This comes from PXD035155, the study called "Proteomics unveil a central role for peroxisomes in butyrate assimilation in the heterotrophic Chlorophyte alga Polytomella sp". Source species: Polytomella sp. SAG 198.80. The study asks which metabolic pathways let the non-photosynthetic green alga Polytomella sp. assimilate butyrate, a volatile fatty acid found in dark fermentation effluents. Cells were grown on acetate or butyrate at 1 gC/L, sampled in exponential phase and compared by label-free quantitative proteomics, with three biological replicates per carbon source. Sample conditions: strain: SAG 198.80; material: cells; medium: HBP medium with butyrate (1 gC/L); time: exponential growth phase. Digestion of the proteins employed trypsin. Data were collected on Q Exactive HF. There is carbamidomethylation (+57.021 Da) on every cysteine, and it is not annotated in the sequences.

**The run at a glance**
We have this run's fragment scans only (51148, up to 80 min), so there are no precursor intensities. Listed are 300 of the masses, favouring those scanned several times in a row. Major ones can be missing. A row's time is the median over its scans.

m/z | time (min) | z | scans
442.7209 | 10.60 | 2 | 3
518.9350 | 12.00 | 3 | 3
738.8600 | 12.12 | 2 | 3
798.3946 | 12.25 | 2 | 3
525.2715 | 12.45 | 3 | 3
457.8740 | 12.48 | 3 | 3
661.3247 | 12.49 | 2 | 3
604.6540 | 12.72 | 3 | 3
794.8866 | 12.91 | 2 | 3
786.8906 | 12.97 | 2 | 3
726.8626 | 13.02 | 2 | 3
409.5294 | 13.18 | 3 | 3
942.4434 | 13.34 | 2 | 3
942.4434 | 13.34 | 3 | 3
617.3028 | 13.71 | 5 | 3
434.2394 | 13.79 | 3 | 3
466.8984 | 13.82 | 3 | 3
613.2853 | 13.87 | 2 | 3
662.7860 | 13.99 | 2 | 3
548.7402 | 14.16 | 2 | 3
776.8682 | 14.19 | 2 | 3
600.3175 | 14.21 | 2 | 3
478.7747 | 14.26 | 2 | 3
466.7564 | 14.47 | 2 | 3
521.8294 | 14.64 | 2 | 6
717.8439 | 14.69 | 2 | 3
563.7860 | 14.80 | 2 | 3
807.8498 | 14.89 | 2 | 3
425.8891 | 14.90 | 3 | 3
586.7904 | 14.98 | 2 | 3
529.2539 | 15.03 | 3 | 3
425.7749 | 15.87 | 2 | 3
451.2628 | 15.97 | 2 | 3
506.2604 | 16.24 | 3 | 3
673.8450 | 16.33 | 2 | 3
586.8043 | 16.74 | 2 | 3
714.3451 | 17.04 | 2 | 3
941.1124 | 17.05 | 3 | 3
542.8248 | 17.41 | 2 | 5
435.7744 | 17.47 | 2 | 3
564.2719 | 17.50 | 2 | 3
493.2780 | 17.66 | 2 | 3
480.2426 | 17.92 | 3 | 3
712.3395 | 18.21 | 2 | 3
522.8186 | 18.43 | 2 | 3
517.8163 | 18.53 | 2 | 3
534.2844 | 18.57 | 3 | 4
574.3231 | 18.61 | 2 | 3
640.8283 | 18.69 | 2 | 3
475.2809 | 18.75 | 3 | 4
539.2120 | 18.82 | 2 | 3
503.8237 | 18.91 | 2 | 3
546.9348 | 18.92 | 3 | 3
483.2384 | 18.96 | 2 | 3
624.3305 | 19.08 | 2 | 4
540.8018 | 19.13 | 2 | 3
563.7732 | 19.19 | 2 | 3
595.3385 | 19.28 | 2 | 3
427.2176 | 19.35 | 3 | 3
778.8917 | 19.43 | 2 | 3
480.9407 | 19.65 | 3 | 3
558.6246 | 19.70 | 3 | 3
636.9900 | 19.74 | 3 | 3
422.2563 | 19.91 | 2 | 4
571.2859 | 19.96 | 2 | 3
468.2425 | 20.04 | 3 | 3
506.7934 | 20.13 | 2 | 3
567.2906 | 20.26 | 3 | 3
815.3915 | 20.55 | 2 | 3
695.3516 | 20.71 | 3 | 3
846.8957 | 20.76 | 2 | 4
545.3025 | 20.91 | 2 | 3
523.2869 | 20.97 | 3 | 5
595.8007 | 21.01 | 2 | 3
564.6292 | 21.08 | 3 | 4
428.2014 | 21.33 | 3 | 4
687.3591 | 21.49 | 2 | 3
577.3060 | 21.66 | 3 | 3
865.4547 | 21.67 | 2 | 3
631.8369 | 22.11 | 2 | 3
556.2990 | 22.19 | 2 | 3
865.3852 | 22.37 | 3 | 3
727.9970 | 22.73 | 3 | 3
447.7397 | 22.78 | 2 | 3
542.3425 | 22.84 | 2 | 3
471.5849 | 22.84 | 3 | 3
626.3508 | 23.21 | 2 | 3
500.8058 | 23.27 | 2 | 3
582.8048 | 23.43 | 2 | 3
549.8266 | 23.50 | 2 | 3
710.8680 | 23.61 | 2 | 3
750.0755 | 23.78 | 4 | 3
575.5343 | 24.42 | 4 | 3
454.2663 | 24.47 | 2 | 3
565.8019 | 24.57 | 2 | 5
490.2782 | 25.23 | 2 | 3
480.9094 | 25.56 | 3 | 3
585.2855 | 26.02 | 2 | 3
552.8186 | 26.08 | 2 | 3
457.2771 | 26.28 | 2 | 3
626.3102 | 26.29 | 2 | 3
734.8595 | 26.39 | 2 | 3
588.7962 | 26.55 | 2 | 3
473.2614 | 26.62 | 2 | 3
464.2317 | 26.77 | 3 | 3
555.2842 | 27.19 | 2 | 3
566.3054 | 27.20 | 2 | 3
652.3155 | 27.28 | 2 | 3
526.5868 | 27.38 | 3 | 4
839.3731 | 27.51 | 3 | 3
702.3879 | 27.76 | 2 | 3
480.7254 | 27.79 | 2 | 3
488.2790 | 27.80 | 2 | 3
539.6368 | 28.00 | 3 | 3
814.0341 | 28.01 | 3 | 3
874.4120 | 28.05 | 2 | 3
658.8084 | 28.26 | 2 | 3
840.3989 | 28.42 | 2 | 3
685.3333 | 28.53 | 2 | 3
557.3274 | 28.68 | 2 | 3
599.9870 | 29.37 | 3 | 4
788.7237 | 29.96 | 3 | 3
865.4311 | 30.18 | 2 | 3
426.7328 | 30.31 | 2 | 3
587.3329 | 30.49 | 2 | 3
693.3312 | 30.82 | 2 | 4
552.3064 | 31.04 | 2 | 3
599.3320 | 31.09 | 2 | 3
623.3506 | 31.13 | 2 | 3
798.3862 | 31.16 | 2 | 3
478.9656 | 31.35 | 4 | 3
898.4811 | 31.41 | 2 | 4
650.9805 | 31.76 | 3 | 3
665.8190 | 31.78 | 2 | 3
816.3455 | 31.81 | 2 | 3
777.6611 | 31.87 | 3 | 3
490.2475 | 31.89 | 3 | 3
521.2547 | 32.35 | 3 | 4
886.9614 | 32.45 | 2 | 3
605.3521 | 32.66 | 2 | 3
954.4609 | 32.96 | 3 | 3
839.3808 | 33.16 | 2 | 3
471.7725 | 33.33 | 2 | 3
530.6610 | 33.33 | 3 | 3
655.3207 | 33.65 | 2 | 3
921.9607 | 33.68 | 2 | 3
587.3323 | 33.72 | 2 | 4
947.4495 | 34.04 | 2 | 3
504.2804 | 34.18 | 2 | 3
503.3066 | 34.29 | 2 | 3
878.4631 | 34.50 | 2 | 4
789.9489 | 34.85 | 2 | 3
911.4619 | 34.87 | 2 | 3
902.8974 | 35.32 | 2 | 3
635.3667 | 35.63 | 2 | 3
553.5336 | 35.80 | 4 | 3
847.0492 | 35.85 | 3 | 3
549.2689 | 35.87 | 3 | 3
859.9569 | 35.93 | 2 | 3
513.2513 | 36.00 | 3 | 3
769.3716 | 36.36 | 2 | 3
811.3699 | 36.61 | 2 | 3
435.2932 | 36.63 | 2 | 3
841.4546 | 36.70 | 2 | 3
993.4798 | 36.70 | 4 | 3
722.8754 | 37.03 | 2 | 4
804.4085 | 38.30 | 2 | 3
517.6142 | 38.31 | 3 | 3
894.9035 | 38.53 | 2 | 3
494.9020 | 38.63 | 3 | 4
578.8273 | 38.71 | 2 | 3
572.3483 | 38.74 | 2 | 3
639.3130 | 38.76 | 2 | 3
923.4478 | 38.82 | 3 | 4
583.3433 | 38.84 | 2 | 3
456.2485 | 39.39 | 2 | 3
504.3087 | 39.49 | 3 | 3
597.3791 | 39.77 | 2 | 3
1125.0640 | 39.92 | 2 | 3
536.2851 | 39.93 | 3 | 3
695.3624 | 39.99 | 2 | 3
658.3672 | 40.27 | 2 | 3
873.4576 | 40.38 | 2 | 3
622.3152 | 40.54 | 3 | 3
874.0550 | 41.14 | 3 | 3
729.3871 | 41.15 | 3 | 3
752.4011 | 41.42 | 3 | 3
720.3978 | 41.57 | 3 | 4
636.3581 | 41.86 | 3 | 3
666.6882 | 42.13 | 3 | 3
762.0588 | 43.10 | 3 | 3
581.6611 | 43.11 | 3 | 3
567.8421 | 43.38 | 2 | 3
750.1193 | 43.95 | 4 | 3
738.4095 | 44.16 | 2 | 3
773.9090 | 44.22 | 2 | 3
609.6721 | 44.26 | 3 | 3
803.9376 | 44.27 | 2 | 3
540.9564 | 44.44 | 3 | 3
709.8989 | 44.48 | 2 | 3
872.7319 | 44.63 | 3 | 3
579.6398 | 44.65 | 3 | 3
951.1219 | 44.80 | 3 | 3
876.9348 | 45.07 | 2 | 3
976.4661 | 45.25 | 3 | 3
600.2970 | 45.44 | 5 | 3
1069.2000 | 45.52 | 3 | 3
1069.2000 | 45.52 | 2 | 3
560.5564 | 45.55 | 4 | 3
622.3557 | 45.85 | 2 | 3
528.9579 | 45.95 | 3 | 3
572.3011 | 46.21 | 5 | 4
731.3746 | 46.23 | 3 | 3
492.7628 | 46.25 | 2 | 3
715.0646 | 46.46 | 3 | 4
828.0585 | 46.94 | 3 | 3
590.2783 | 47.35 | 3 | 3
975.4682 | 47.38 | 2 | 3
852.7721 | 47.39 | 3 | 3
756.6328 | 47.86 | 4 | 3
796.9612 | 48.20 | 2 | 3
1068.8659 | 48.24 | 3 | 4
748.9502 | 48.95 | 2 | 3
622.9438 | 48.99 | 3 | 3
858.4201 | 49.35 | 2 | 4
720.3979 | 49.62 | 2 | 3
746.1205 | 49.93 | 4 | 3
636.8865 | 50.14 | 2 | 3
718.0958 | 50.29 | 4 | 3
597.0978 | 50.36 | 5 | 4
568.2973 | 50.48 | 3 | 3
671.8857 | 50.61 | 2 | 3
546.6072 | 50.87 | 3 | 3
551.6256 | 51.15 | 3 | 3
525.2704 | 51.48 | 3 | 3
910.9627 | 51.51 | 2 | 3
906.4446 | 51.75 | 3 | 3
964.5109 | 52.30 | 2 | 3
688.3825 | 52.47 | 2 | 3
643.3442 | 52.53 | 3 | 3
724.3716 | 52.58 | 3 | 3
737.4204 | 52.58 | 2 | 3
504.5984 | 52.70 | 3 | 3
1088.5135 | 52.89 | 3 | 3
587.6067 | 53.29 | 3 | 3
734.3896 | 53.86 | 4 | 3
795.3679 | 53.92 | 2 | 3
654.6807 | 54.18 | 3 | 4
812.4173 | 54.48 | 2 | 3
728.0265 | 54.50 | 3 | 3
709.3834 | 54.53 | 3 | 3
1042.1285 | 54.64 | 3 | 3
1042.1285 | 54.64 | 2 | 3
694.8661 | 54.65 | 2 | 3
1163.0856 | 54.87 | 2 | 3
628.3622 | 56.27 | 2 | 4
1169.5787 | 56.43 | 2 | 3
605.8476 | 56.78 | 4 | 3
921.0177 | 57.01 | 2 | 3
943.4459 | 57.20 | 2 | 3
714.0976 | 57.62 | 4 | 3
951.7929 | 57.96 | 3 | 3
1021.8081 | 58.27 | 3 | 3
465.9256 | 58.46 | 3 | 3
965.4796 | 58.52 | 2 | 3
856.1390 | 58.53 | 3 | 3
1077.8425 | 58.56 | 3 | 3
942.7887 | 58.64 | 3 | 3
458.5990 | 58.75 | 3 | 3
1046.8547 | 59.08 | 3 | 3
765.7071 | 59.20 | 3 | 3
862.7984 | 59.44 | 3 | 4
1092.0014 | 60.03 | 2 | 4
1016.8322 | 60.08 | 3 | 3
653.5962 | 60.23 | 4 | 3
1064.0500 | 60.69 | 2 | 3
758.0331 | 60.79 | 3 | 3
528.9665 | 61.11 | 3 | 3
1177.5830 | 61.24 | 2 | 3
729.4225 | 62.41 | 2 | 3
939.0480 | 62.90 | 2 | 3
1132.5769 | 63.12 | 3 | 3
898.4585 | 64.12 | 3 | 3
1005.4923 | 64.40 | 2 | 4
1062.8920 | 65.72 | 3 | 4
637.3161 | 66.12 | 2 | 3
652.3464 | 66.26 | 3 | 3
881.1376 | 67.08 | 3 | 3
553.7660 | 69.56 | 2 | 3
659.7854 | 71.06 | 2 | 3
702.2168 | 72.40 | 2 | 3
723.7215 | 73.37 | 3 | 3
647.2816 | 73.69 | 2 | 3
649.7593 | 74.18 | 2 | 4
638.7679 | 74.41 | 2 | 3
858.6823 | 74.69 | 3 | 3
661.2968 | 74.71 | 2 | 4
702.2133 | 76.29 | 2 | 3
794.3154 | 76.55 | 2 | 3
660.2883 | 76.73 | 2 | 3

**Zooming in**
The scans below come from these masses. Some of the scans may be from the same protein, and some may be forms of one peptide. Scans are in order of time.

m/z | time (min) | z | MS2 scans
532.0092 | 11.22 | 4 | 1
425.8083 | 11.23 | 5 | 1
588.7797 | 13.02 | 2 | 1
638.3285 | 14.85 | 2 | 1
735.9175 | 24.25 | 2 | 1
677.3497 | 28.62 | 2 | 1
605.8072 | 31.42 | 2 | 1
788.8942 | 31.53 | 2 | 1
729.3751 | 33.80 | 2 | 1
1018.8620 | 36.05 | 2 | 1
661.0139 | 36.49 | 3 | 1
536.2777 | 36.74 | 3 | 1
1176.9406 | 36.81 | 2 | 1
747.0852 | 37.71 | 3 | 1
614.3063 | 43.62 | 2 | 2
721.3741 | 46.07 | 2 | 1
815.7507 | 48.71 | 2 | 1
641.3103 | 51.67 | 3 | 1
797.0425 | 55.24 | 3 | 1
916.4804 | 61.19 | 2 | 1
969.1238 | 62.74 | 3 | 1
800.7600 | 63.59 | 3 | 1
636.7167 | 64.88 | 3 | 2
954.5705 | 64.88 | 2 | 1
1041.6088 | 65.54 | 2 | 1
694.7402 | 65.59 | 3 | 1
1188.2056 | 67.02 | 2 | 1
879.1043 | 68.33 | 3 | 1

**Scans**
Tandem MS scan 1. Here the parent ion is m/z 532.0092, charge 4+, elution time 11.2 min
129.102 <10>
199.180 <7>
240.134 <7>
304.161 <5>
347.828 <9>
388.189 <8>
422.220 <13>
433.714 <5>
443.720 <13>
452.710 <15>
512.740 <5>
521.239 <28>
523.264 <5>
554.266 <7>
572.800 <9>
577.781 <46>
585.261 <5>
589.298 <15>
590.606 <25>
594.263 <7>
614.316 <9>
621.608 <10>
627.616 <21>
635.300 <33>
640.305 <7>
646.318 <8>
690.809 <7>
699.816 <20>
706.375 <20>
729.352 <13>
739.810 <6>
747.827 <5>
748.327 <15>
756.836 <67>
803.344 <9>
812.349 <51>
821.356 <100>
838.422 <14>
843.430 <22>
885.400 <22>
Call: LLEKENEDLHEADREER
Assignment confidence: almost certain
Identified fragments: 199.180 -> a2, 304.161 -> y2, 347.828 -> y8+++, 388.189 -> y6++, 452.710 -> y7++, 521.239 -> y8++, 577.781 -> y9++, 590.606 -> y14+++, 635.300 -> y10++, 690.809 -> y11-H2O++, 699.816 -> y11++, 747.827 -> y12-H2O++, 748.327 -> y12-NH3++, 756.836 -> y12++, 812.349 -> y13-H2O++, 821.356 -> y13++, 838.422 -> b7-H2O, 885.400 -> y14++

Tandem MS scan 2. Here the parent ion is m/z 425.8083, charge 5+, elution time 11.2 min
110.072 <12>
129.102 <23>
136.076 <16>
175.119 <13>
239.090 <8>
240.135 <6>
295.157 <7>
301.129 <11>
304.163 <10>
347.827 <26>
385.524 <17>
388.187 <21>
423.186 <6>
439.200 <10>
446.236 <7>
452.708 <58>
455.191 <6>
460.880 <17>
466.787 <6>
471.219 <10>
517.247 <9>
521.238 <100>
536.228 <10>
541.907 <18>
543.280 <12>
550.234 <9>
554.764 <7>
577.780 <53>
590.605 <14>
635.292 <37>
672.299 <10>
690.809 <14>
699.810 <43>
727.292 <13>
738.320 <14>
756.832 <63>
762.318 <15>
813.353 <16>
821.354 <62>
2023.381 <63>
The same neutral mass as scan 1, in a different charge state and at about the same time. Recurring here: that scan's y8++, y8+++, y9++, y10++, y11++, y12++, y13++ and y14+++.
Call: LLEKENEDLHEADREER
Assignment confidence: almost certain
Identified fragments: 110.072 -> Imm-H, 175.119 -> y1, 295.157 -> y4++, 304.163 -> y2, 347.827 -> y8+++, 385.524 -> y9+++, 388.187 -> y6++, 452.708 -> y7++, 521.238 -> y8++, 577.780 -> y9++, 590.605 -> y14+++, 635.292 -> y10++, 690.809 -> y11-H2O++, 699.810 -> y11++, 756.832 -> y12++, 821.354 -> y13++

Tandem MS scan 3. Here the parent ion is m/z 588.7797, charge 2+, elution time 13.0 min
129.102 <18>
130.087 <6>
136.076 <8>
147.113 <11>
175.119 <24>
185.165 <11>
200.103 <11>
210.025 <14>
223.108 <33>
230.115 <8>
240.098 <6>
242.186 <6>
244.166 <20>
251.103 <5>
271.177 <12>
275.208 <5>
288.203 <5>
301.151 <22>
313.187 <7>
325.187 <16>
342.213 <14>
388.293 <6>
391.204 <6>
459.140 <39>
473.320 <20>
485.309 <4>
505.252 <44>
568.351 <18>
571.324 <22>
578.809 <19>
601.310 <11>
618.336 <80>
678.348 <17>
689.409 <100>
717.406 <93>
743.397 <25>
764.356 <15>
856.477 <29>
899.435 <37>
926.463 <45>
Call: no reliable match

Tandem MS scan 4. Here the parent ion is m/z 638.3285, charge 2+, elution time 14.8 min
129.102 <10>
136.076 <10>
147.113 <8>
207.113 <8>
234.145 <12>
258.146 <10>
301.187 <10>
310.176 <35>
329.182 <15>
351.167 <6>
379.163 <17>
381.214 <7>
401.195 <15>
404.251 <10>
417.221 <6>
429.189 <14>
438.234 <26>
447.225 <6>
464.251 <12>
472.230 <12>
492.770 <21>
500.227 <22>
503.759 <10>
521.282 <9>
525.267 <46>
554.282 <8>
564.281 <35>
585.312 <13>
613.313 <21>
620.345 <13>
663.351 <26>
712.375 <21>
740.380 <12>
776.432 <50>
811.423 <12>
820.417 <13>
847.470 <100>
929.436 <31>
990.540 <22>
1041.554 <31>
Call: AYGHALVCGLSK
Assignment confidence: almost certain
Identified fragments: 129.102 -> y1-H2O, 136.076 -> Imm-Y, 147.113 -> y1, 207.113 -> a2, 234.145 -> y2, 258.146 -> int(GLS), 401.195 -> a4, 404.251 -> y4, 429.189 -> b4, 472.230 -> a5, 492.770 -> y9++, 500.227 -> b5, 521.282 -> y10++, 564.281 -> y5, 585.312 -> a6, 613.313 -> b6, 663.351 -> y6, 712.375 -> b7, 776.432 -> y7, 847.470 -> y8, 929.436 -> b9, 1041.554 -> y10

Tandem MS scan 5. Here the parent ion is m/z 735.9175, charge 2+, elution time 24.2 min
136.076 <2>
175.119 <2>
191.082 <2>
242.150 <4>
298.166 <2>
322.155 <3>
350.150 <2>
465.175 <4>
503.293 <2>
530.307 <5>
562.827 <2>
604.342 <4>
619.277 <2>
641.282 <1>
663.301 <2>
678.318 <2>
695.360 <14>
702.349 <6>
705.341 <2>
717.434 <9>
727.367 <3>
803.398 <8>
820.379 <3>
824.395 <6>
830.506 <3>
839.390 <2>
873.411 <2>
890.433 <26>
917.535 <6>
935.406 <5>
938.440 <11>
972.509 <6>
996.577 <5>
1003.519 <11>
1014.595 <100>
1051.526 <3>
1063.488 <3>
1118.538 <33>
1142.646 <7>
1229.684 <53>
Call: LQSQPSIITGGTLR
Assignment confidence: almost certain
Identified fragments: 175.119 -> y1, 242.150 -> b2, 503.293 -> y5, 562.827 -> y11-H2O++, 604.342 -> y6, 830.506 -> y8, 917.535 -> y9, 996.577 -> y10-H2O, 1014.595 -> y10, 1142.646 -> y11, 1229.684 -> y12

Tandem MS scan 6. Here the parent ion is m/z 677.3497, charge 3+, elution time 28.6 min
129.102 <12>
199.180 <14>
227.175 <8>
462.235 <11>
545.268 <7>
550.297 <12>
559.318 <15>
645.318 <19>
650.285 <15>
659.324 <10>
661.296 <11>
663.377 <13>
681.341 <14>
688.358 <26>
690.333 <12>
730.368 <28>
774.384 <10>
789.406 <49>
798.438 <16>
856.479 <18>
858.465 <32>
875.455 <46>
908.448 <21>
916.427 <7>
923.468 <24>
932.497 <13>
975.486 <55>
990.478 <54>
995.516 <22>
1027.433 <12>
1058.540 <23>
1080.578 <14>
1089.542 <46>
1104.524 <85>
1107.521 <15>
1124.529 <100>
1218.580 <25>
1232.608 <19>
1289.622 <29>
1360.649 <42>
Call: ENLTLVAAEVDGKTEGEVR
Assignment confidence: highly likely
Identified fragments: 545.268 -> y10++, 645.318 -> y12++, 690.333 -> y6, 730.368 -> y14++, 875.455 -> y8, 923.468 -> b9-H2O, 990.478 -> y9, 1089.542 -> y10, 1218.580 -> y11, 1289.622 -> y12, 1360.649 -> y13

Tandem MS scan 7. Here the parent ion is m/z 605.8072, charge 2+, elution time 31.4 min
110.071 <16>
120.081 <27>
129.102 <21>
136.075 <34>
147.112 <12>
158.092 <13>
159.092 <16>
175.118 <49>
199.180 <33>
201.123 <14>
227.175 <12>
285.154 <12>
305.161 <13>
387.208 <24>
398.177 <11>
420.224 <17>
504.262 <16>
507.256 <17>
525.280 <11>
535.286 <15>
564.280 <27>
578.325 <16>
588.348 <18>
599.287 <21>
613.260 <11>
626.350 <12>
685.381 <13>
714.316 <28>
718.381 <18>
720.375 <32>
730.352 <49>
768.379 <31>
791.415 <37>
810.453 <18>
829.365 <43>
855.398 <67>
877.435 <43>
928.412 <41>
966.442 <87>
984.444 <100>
Call: LLESGFGSWSK
Assignment confidence: almost certain
Identified fragments: 120.081 -> Imm-F, 129.102 -> y1-H2O, 147.112 -> y1, 159.092 -> Imm-W, 199.180 -> a2, 227.175 -> b2, 420.224 -> y3, 507.256 -> y4, 564.280 -> y5, 855.398 -> y8, 984.444 -> y9
Further peaks fit a co-eluting peptide: LGGHAAVNAVVDDFYNR [z=3] - 175.118 -> y1, 714.316 -> y5, 720.375 -> b8, 791.415 -> b9, 928.412 -> y7

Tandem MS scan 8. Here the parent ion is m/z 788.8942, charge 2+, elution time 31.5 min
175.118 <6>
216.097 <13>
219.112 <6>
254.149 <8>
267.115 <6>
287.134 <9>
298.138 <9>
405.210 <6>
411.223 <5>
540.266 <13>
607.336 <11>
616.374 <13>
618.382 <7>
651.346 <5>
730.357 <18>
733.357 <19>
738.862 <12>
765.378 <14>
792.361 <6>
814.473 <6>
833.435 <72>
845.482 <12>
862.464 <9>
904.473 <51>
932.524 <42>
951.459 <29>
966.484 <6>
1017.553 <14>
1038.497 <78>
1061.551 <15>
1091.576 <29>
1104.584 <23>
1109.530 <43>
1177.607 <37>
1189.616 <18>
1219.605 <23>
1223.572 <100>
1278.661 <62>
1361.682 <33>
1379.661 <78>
Call: VPGVNASWNAEYIR isolated at M+1
Assignment confidence: almost certain
Identified fragments: 175.118 -> y1, 254.149 -> b3, 651.346 -> y5, 730.357 -> y13-NH3++, 738.862 -> y13++, 765.378 -> y6, 951.459 -> y7, 1038.497 -> y8, 1109.530 -> y9, 1223.572 -> y10, 1379.661 -> y12

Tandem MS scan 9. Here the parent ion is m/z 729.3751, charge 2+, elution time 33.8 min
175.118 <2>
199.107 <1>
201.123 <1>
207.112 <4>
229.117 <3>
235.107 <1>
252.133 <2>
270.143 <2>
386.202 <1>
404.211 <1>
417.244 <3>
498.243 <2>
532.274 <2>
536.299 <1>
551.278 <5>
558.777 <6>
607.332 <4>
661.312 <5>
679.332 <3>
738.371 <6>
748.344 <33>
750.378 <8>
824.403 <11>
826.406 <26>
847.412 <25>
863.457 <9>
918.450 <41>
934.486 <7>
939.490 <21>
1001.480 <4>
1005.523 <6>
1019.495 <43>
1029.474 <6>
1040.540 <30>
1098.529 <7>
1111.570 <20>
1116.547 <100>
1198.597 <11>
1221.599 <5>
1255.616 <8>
Call: IDLPTAVSEDELR
Assignment confidence: almost certain
Identified fragments: 175.118 -> y1, 199.107 -> int(PT), 201.123 -> a2, 229.117 -> b2, 252.133 -> int(PTA-H2O), 270.143 -> int(PTA), 417.244 -> y3, 532.274 -> y4, 558.777 -> y10++, 661.312 -> y5, 748.344 -> y6, 847.412 -> y7, 918.450 -> y8, 1001.480 -> y9-H2O, 1019.495 -> y9, 1098.529 -> y10-H2O, 1116.547 -> y10

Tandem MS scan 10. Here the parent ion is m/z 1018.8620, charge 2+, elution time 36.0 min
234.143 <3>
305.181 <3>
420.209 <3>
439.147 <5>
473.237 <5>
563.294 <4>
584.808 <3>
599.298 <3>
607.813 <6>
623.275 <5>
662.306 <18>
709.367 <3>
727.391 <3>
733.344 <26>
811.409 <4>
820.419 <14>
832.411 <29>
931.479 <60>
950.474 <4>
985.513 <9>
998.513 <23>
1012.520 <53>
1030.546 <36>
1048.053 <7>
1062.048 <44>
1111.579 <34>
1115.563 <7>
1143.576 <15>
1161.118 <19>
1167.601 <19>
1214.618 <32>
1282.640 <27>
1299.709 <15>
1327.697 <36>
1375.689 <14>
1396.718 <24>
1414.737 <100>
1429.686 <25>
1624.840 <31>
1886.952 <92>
Call: no peptide assigned

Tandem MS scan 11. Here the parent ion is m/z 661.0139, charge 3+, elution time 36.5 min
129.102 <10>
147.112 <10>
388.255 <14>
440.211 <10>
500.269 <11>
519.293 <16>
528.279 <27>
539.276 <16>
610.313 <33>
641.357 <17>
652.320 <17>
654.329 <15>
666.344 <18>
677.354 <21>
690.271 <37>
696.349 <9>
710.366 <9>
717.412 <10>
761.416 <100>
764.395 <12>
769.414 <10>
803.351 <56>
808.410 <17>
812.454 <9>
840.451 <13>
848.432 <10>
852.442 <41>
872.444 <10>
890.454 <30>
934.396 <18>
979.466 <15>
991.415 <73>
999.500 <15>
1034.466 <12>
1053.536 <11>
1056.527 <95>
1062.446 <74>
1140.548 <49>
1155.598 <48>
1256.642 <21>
Call: QSLEVAPTVGFSVDEFKK
Assignment confidence: highly likely
Identified fragments: 129.102 -> y1-H2O, 147.112 -> y1, 440.211 -> b4-H2O, 539.276 -> b5-H2O, 610.313 -> b6-H2O, 666.344 -> y5, 677.354 -> y12++, 808.410 -> b8-H2O, 852.442 -> y7, 999.500 -> y8, 1056.527 -> y9, 1155.598 -> y10, 1256.642 -> y11

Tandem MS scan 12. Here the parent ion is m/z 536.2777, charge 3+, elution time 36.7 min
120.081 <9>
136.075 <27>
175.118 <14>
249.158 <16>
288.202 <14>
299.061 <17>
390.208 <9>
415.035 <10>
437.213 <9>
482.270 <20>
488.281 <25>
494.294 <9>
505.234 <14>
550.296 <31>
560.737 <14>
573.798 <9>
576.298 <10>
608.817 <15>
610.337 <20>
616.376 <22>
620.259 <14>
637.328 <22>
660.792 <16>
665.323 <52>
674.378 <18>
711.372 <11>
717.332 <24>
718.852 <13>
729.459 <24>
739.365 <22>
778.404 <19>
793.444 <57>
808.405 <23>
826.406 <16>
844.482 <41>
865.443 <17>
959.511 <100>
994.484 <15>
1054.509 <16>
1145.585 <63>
Call: LGYGAWDDLKAEIR
Assignment confidence: almost certain
Identified fragments: 136.075 -> Imm-Y, 175.118 -> y1, 288.202 -> y2, 488.281 -> y4, 608.817 -> y10++, 616.376 -> y5, 637.328 -> y11++, 729.459 -> y6, 844.482 -> y7, 959.511 -> y8, 1145.585 -> y9

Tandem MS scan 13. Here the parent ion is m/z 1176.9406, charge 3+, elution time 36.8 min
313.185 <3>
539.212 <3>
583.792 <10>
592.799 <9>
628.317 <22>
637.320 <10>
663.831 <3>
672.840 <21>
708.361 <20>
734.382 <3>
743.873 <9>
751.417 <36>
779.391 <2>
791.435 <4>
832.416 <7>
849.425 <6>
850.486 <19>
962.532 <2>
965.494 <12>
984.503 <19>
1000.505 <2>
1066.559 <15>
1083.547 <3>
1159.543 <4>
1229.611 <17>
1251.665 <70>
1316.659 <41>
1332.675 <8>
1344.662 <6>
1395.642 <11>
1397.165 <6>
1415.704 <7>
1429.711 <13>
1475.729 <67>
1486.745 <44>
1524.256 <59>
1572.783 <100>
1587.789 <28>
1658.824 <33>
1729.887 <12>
Call: AAVAAPPPPSPASTPATTAAAAATGLSYTDVPHTQIR isolated at M+1
Assignment confidence: highly likely
Identified fragments: 313.185 -> b4, 734.382 -> y6-NH3, 743.873 -> y13++, 751.417 -> y6, 850.486 -> y7, 965.494 -> y8, 1066.559 -> y9, 1229.611 -> y10, 1316.659 -> y11, 1429.711 -> y12, 1475.729 -> y30++, 1486.745 -> y13, 1524.256 -> y31++, 1572.783 -> y32++, 1587.789 -> y14, 1658.824 -> y15, 1729.887 -> y16

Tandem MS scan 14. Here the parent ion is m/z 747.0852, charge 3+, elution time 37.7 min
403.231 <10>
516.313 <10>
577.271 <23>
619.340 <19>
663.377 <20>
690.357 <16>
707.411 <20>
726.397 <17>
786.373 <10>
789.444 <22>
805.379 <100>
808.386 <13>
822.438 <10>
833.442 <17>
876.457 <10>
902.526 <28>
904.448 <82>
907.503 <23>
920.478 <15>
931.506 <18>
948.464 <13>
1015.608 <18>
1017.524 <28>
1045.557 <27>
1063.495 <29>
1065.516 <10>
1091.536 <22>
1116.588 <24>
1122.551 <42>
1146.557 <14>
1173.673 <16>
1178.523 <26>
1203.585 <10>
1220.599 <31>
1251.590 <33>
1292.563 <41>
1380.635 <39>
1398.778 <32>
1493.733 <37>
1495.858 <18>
Call: QFAAIVNPPQSAILAVGATDKK
Assignment confidence: highly likely
Identified fragments: 619.340 -> y6, 726.397 -> b7-H2O, 789.444 -> y8, 902.526 -> y9, 920.478 -> b9-H2O, 1015.608 -> y10, 1173.673 -> y12, 1398.778 -> y14, 1495.858 -> y15
Further peaks fit a co-eluting peptide: SIMVWEIEEGNEDYAVAKR [z=3] - 707.411 -> y6, 822.438 -> y7, 1122.551 -> y10, 1251.590 -> y11, 1380.635 -> y12

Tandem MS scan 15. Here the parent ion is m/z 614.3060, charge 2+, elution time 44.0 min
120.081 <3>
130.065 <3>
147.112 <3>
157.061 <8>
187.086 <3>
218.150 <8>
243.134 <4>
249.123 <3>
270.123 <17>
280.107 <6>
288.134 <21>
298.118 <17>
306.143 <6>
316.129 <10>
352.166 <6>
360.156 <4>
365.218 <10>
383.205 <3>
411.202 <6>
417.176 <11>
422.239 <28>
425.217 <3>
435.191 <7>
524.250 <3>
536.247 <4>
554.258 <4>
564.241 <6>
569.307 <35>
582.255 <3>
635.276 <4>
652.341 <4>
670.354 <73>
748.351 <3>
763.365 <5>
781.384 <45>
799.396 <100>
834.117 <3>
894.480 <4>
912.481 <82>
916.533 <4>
Call: EWIETFGFAK
Assignment confidence: almost certain
Identified fragments: 120.081 -> Imm-F, 147.112 -> y1, 218.150 -> y2, 243.134 -> int(IE), 249.123 -> int(TF), 288.134 -> a2, 298.118 -> b2-H2O, 306.143 -> int(TFG), 316.129 -> b2, 352.166 -> int(FGF), 365.218 -> y3, 411.202 -> b3-H2O, 422.239 -> y4, 569.307 -> y5, 652.341 -> y6-H2O, 670.354 -> y6, 781.384 -> y7-H2O, 799.396 -> y7, 912.481 -> y8

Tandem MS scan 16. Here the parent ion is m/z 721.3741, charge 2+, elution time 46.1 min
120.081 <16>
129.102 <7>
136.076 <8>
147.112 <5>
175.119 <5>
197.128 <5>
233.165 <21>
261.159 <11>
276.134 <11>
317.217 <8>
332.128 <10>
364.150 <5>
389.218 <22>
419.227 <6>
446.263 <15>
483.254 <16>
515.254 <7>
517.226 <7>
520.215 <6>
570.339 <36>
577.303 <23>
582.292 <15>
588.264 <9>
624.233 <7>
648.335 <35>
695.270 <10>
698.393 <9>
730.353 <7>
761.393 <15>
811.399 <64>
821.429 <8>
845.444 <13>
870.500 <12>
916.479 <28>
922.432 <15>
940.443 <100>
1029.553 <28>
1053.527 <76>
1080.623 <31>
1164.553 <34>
Call: LFQIEYAMEAVK
Assignment confidence: almost certain
Identified fragments: 120.081 -> Imm-F, 129.102 -> y1-H2O, 136.076 -> Imm-Y, 147.112 -> y1, 233.165 -> a2, 261.159 -> b2, 276.134 -> int(FQ), 317.217 -> y3, 332.128 -> int(AME), 364.150 -> int(EYA), 389.218 -> b3, 446.263 -> y4, 577.303 -> y5, 582.292 -> y10-H2O++, 648.335 -> y6, 811.399 -> y7, 922.432 -> y8-H2O, 940.443 -> y8, 1053.527 -> y9, 1164.553 -> y10-NH3

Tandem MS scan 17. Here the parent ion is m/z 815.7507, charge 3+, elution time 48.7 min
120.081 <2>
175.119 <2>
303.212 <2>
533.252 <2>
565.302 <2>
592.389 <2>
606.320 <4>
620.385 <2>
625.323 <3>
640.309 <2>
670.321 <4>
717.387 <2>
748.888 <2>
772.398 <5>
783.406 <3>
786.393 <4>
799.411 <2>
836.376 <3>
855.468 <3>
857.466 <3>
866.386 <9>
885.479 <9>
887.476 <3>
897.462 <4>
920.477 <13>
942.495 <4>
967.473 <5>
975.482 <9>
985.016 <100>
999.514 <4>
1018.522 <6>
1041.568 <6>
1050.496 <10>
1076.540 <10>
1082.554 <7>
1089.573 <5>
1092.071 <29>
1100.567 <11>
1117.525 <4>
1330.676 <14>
Call: LRPEEFIGGTFTISNLGM(ox)YGVK
Assignment confidence: highly likely
Identified fragments: 120.081 -> Imm-F, 175.119 -> b3-H2O++, 606.320 -> y6-CH4SO, 625.323 -> b5, 670.321 -> y6, 772.398 -> b6, 783.406 -> y7, 885.479 -> b7, 897.462 -> y8, 920.477 -> y9-CH4SO, 942.495 -> b8, 975.482 -> y18++, 999.514 -> b9, 1082.554 -> b10-H2O, 1100.567 -> b10, 1330.676 -> b12-H2O

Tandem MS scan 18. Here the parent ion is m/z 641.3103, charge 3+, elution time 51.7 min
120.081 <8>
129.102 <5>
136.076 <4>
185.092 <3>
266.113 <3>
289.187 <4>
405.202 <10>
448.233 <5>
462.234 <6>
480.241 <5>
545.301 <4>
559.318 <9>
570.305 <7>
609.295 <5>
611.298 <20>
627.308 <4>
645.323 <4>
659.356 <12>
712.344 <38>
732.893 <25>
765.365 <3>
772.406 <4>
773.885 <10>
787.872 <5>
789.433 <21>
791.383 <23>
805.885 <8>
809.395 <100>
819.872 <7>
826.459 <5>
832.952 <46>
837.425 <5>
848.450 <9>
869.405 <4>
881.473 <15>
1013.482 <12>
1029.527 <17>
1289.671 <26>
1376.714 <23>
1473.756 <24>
Call: EGPLTFYTGFPTYCIR
Assignment confidence: highly likely
Identified fragments: 120.081 -> Imm-F, 136.076 -> Imm-Y, 266.113 -> b3-H2O, 405.202 -> y6++, 448.233 -> y3, 480.241 -> b5-H2O, 611.298 -> y4, 627.308 -> b6-H2O, 645.323 -> b6, 712.344 -> y5, 791.383 -> y6-H2O, 809.395 -> y6, 1013.482 -> y8

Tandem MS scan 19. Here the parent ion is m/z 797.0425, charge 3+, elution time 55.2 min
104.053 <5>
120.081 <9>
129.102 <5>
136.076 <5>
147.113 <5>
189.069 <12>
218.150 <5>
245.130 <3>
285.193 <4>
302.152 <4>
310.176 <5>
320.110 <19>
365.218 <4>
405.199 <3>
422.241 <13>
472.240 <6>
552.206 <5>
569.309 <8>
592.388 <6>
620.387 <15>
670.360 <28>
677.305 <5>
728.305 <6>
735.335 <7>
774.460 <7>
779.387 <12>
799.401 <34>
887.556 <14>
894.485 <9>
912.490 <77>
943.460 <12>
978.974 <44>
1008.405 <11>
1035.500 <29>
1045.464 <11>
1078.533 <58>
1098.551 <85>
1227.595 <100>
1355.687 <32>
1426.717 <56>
Compared with scan 15, the neutral mass is about 1161.51 Da heavier. Shared peaks include that scan's y1, y2, y3, y4, y5, y6, y7 and y8.
Call: MGMLASNEEAKEWIETFGFAK
Assignment confidence: almost certain
Identified fragments: 104.053 -> Imm-M, 120.081 -> Imm-F, 129.102 -> y1-H2O, 147.113 -> y1, 189.069 -> b2, 218.150 -> y2, 245.130 -> int(ML), 302.152 -> int(GML), 320.110 -> b3, 365.218 -> y3, 422.241 -> y4, 569.309 -> y5, 670.360 -> y6, 799.401 -> y7, 894.485 -> y8-H2O, 912.490 -> y8, 943.460 -> y16++, 978.974 -> y17++, 1035.500 -> y18++, 1098.551 -> y9, 1227.595 -> y10, 1355.687 -> y11, 1426.717 -> y12

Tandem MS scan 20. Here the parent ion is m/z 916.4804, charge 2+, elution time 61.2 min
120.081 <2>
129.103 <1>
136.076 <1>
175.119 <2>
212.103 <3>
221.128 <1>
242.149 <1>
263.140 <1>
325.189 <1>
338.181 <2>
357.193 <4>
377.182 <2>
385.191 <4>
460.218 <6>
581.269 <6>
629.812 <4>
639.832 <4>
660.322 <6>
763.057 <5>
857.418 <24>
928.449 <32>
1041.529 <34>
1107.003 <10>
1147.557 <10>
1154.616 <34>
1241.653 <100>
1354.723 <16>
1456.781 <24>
Call: TFQTISLLAYLNEYR
Assignment confidence: almost certain
Identified fragments: 120.081 -> Imm-F, 136.076 -> Imm-Y, 175.119 -> y1, 221.128 -> a2, 338.181 -> y2, 377.182 -> b3, 460.218 -> b4-H2O, 581.269 -> y4, 857.418 -> y6, 928.449 -> y7, 1041.529 -> y8, 1154.616 -> y9, 1241.653 -> y10, 1354.723 -> y11

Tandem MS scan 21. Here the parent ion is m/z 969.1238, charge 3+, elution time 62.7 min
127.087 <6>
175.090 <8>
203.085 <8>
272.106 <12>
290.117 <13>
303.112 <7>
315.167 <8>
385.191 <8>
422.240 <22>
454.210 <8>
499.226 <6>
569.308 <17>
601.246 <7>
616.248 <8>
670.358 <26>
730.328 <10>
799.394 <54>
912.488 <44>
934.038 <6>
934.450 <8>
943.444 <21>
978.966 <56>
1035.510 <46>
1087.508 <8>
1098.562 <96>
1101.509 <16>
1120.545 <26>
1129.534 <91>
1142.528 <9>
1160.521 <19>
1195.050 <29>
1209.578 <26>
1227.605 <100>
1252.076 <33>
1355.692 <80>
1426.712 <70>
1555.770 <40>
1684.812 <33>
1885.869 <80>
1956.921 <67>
Against scan 19, the neutral mass is about 516.24 Da heavier. The peaks in common include scan 19's y8, y9, y10, y11, y12, y16++, y17++ and y18++.
Call: AMSLNMGMLASNEEAKEWIETFGFAK
Assignment confidence: almost certain
Identified fragments: 175.090 -> a2, 203.085 -> b2, 272.106 -> b3-H2O, 290.117 -> b3, 303.112 -> int(NMG), 315.167 -> int(SLN), 385.191 -> b4-H2O, 422.240 -> y4, 499.226 -> b5-H2O, 569.308 -> y5, 670.358 -> y6, 799.394 -> y7, 912.488 -> y8, 934.450 -> y16-H2O++, 943.444 -> y16++, 978.966 -> y17++, 1035.510 -> y18++, 1098.562 -> y9, 1120.545 -> y20-H2O++, 1129.534 -> y20++, 1160.521 -> b21-NH3++, 1195.050 -> y21++, 1209.578 -> y10-H2O, 1227.605 -> y10, 1252.076 -> y22++, 1355.692 -> y11, 1426.712 -> y12, 1555.770 -> y13, 1684.812 -> y14, 1885.869 -> y16, 1956.921 -> y17

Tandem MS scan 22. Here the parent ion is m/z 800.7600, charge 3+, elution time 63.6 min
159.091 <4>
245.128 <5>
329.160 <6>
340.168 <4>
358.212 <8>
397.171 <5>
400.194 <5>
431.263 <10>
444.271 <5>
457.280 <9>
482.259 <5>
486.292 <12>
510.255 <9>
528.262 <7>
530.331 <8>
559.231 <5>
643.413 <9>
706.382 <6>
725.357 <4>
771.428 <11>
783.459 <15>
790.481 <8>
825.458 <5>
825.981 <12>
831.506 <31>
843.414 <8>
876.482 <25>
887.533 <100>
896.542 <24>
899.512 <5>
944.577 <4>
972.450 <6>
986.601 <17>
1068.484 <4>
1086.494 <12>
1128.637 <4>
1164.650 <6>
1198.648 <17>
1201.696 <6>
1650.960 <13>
Call: ELDGLLSDENLSQVPFLVLGNK
Assignment confidence: almost certain
Identified fragments: 245.128 -> int(PF), 358.212 -> int(PFL), 397.171 -> b4-H2O, 431.263 -> y4, 444.271 -> y8++, 457.280 -> int(VPFL), 510.255 -> b5-H2O, 528.262 -> b5, 530.331 -> y5, 643.413 -> y6, 790.481 -> y7, 843.414 -> b8, 887.533 -> y8, 972.450 -> b9, 986.601 -> y9, 1068.484 -> b10-H2O, 1086.494 -> b10, 1201.696 -> y11

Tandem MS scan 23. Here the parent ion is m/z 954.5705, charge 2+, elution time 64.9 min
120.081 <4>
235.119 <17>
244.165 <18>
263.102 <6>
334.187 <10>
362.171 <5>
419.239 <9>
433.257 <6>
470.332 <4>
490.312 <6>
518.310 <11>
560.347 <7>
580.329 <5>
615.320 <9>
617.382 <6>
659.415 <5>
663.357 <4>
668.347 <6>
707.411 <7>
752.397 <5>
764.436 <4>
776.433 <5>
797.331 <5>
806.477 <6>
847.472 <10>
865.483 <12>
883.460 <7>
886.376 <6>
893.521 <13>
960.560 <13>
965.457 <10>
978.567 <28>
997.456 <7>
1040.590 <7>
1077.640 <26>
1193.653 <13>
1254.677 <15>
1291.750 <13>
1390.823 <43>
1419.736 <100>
Call: IAPHVVFTLVFVDLLPK
Assignment confidence: almost certain
Identified fragments: 120.081 -> Imm-F, 235.119 -> int(PH), 244.165 -> y2, 334.187 -> int(PHV), 362.171 -> int(FVD), 419.239 -> b4, 433.257 -> b8++, 470.332 -> y4, 490.312 -> a5, 518.310 -> b5, 617.382 -> b6, 764.436 -> b7, 847.472 -> b8-H2O, 865.483 -> b8, 960.560 -> b9-H2O, 978.567 -> b9, 1077.640 -> b10, 1291.750 -> y11, 1390.823 -> y12

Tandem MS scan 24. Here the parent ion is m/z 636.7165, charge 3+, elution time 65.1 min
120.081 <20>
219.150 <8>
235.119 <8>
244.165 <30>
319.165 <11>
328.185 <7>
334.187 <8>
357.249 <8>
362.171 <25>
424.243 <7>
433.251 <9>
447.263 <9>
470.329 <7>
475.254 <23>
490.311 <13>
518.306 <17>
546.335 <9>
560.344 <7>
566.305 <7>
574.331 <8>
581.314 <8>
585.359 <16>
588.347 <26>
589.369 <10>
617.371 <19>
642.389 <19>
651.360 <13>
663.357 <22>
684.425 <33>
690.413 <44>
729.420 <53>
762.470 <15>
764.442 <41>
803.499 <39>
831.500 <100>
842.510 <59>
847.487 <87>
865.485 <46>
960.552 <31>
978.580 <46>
The same neutral mass as scan 23, in a different charge state and at about the same time. Shared peaks include that scan's b5, b6, b7, b8, b8++, b9, y2 and y4.
Call: IAPHVVFTLVFVDLLPK
Assignment confidence: almost certain
Identified fragments: 120.081 -> Imm-F, 235.119 -> int(PH), 244.165 -> y2, 328.185 -> int(VDL), 334.187 -> int(PHV), 357.249 -> y3, 362.171 -> int(FVD), 424.243 -> b8-H2O++, 433.251 -> b8++, 470.329 -> y4, 475.254 -> int(FVDL), 490.311 -> a5, 518.306 -> b5, 585.359 -> y5, 617.371 -> b6, 684.425 -> y6, 764.442 -> b7, 831.500 -> y7, 847.487 -> b8-H2O, 865.485 -> b8, 960.552 -> b9-H2O, 978.580 -> b9

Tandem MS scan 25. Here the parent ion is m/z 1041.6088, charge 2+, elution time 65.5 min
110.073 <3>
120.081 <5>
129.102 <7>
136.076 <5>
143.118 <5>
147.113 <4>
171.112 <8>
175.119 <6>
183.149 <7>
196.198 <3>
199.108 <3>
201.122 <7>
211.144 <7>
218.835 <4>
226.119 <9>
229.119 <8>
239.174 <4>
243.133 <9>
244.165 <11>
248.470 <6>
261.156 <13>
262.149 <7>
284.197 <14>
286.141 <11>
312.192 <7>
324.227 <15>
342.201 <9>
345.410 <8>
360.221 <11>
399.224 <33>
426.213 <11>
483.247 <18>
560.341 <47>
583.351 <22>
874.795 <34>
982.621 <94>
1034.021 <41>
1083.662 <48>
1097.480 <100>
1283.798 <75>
Call: GLLDLEGTSLTPILVSLVNK
Assignment confidence: almost certain
Identified fragments: 129.102 -> y1-H2O, 143.118 -> a2, 147.113 -> y1, 171.112 -> b2, 183.149 -> int(PI-CO), 199.108 -> int(TP), 201.122 -> int(SL), 211.144 -> int(PI), 229.119 -> int(LD), 243.133 -> int(LE), 261.156 -> y2, 284.197 -> b3, 312.192 -> int(LTP), 324.227 -> int(PIL), 342.201 -> int(LLD), 360.221 -> y3, 399.224 -> b4, 560.341 -> y5, 982.621 -> y9, 1283.798 -> y12

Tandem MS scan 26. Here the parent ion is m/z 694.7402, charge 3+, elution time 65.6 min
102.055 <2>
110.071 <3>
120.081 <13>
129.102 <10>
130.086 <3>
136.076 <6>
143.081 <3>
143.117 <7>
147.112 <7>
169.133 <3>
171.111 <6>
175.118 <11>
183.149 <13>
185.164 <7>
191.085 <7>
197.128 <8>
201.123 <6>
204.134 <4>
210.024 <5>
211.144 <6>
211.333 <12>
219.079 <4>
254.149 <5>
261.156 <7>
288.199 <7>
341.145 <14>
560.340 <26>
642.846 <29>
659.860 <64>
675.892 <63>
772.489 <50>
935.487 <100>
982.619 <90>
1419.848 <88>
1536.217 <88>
The same neutral mass as scan 25, in a different charge state and at about the same time. Shared peaks include scan 25's b2, y1, y2, y5 and y9.
Call: GLLDLEGTSLTPILVSLVNK
Assignment confidence: highly likely
Identified fragments: 102.055 -> Imm-E, 129.102 -> y1-H2O, 130.086 -> y1-NH3, 143.117 -> a2, 147.112 -> y1, 171.111 -> b2, 261.156 -> y2, 560.340 -> y5, 772.489 -> y7, 982.619 -> y9

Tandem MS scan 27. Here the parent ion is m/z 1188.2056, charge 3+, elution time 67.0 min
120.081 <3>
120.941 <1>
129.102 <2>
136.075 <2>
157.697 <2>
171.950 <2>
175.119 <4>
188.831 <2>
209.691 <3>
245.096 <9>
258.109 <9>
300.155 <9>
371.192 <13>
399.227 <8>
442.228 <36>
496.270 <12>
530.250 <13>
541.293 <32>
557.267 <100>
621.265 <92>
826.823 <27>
Call: no confident match

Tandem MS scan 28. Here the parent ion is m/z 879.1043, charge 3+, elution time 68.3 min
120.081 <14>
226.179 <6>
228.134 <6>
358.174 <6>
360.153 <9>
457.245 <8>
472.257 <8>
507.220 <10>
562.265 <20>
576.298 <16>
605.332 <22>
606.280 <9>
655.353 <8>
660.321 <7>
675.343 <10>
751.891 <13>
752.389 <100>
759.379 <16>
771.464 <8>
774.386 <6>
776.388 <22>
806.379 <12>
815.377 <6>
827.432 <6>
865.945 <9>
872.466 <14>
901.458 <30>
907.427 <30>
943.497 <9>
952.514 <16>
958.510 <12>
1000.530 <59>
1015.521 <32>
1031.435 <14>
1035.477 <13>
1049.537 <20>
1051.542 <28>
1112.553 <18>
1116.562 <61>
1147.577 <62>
Call: VPVMGGAFIAGFFASACSLPFDFVK
Assignment confidence: highly likely
Identified fragments: 120.081 -> Imm-F, 360.153 -> int(PFD), 507.220 -> int(PFDF), 655.353 -> y5, 752.389 -> y6, 759.379 -> b8, 872.466 -> b9, 943.497 -> b10, 952.514 -> y8, 1000.530 -> b11, 1112.553 -> y9, 1147.577 -> b12

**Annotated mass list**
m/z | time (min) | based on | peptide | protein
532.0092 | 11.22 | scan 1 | LLEKENEDLHEADREER | Uncharacterized protein (A0A7S0YKU7)
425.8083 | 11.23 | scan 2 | LLEKENEDLHEADREER | Uncharacterized protein (A0A7S0YKU7)
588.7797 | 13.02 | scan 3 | not assigned | -
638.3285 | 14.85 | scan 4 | AYGHALVCGLSK | 60S ribosomal protein L27 (A0A7S0YD97)
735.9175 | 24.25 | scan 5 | LQSQPSIITGGTLR | Uncharacterized protein (A0A7S0YKU7)
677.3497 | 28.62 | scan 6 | ENLTLVAAEVDGKTEGEVR | Uncharacterized protein (A0A7S0YKU7)
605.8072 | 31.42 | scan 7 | LLESGFGSWSK | Uncharacterized protein (A0A7S0YKU7)
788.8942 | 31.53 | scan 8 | VPGVNASWNAEYIR isolated at M+1 | Acetyltransferase component of pyruvate dehydrogenase complex (A0A7S0YMC2)
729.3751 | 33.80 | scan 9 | IDLPTAVSEDELR | Uncharacterized protein (A0A7S0VK49)
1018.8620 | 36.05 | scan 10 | not assigned | -
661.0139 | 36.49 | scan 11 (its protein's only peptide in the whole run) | QSLEVAPTVGFSVDEFKK | ADP-ribosylation factor-like protein 6 (A0A6U0TTM1) (rests on one peptide)
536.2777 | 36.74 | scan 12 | LGYGAWDDLKAEIR | Uncharacterized protein (A0A7S0YKU7)
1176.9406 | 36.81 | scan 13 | AAVAAPPPPSPASTPATTAAAAATGLSYTDVPHTQIR isolated at M+1 | Acetyltransferase component of pyruvate dehydrogenase complex (A0A7S0YMC2)
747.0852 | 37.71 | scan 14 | QFAAIVNPPQSAILAVGATDKK | Acetyltransferase component of pyruvate dehydrogenase complex (A0A7S0YMC2)
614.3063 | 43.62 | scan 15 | EWIETFGFAK | Uncharacterized protein (A0A6U0UXS4)
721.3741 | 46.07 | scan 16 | LFQIEYAMEAVK | Proteasome subunit alpha type (A0A7S0V2Z9)
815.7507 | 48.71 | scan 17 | LRPEEFIGGTFTISNLGM(ox)YGVK | Acetyltransferase component of pyruvate dehydrogenase complex (A0A7S0YMC2)
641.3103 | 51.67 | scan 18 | EGPLTFYTGFPTYCIR | Uncharacterized protein (A0A6U0UXS4)
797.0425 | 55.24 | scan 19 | MGMLASNEEAKEWIETFGFAK | Uncharacterized protein (A0A6U0UXS4)
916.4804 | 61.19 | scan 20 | TFQTISLLAYLNEYR | Uncharacterized protein (A0A7S0YKU7)
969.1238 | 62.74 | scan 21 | AMSLNMGMLASNEEAKEWIETFGFAK | Uncharacterized protein (A0A6U0UXS4)
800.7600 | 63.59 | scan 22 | ELDGLLSDENLSQVPFLVLGNK | Uncharacterized protein (A0A7S0VK49)
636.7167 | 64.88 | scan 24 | IAPHVVFTLVFVDLLPK | Uncharacterized protein (A0A6U0UXS4)
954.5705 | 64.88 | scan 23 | IAPHVVFTLVFVDLLPK | Uncharacterized protein (A0A6U0UXS4)
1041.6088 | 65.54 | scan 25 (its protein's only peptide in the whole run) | GLLDLEGTSLTPILVSLVNK | diphosphoinositol-pentakisphosphate 1-kinase (A0A7S0YGF6) (rests on one peptide)
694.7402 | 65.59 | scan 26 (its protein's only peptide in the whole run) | GLLDLEGTSLTPILVSLVNK | diphosphoinositol-pentakisphosphate 1-kinase (A0A7S0YGF6) (rests on one peptide)
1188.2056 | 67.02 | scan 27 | not assigned | -
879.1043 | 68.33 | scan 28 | VPVMGGAFIAGFFASACSLPFDFVK | Uncharacterized protein (A0A6U0UXS4)

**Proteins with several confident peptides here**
- Scans 1, 2, 5, 6, 7, 12 and 20: 6 peptides of Uncharacterized protein (PPAR00522_LOCUS17364, A0A7S0YKU7, Polytomella parva). These scans cover residues 152-165, 196-210, 839-849, 865-883, 964-977 and 1006-1022 of its 1025 residues.
- Scans 8, 13, 14 and 17: 4 peptides of Acetyltransferase component of pyruvate dehydrogenase complex (PPAR00522_LOCUS18700, A0A7S0YMC2, Polytomella parva). These scans cover residues 347-383, 453-466 and 515-558 of its 610 residues.
- Scans 9 and 22: 2 peptides of Uncharacterized protein (PPAR00522_LOCUS21016, A0A7S0VK49, Polytomella parva). These scans cover residues 109-143 of its 192 residues.
- Scans 15, 18, 19, 21, 23, 24 and 28: 6 peptides of Uncharacterized protein (PPAR00522_LOCUS8147, A0A6U0UXS4, Polytomella parva). These scans cover residues 177-202, 206-230 and 260-292 of its 299 residues.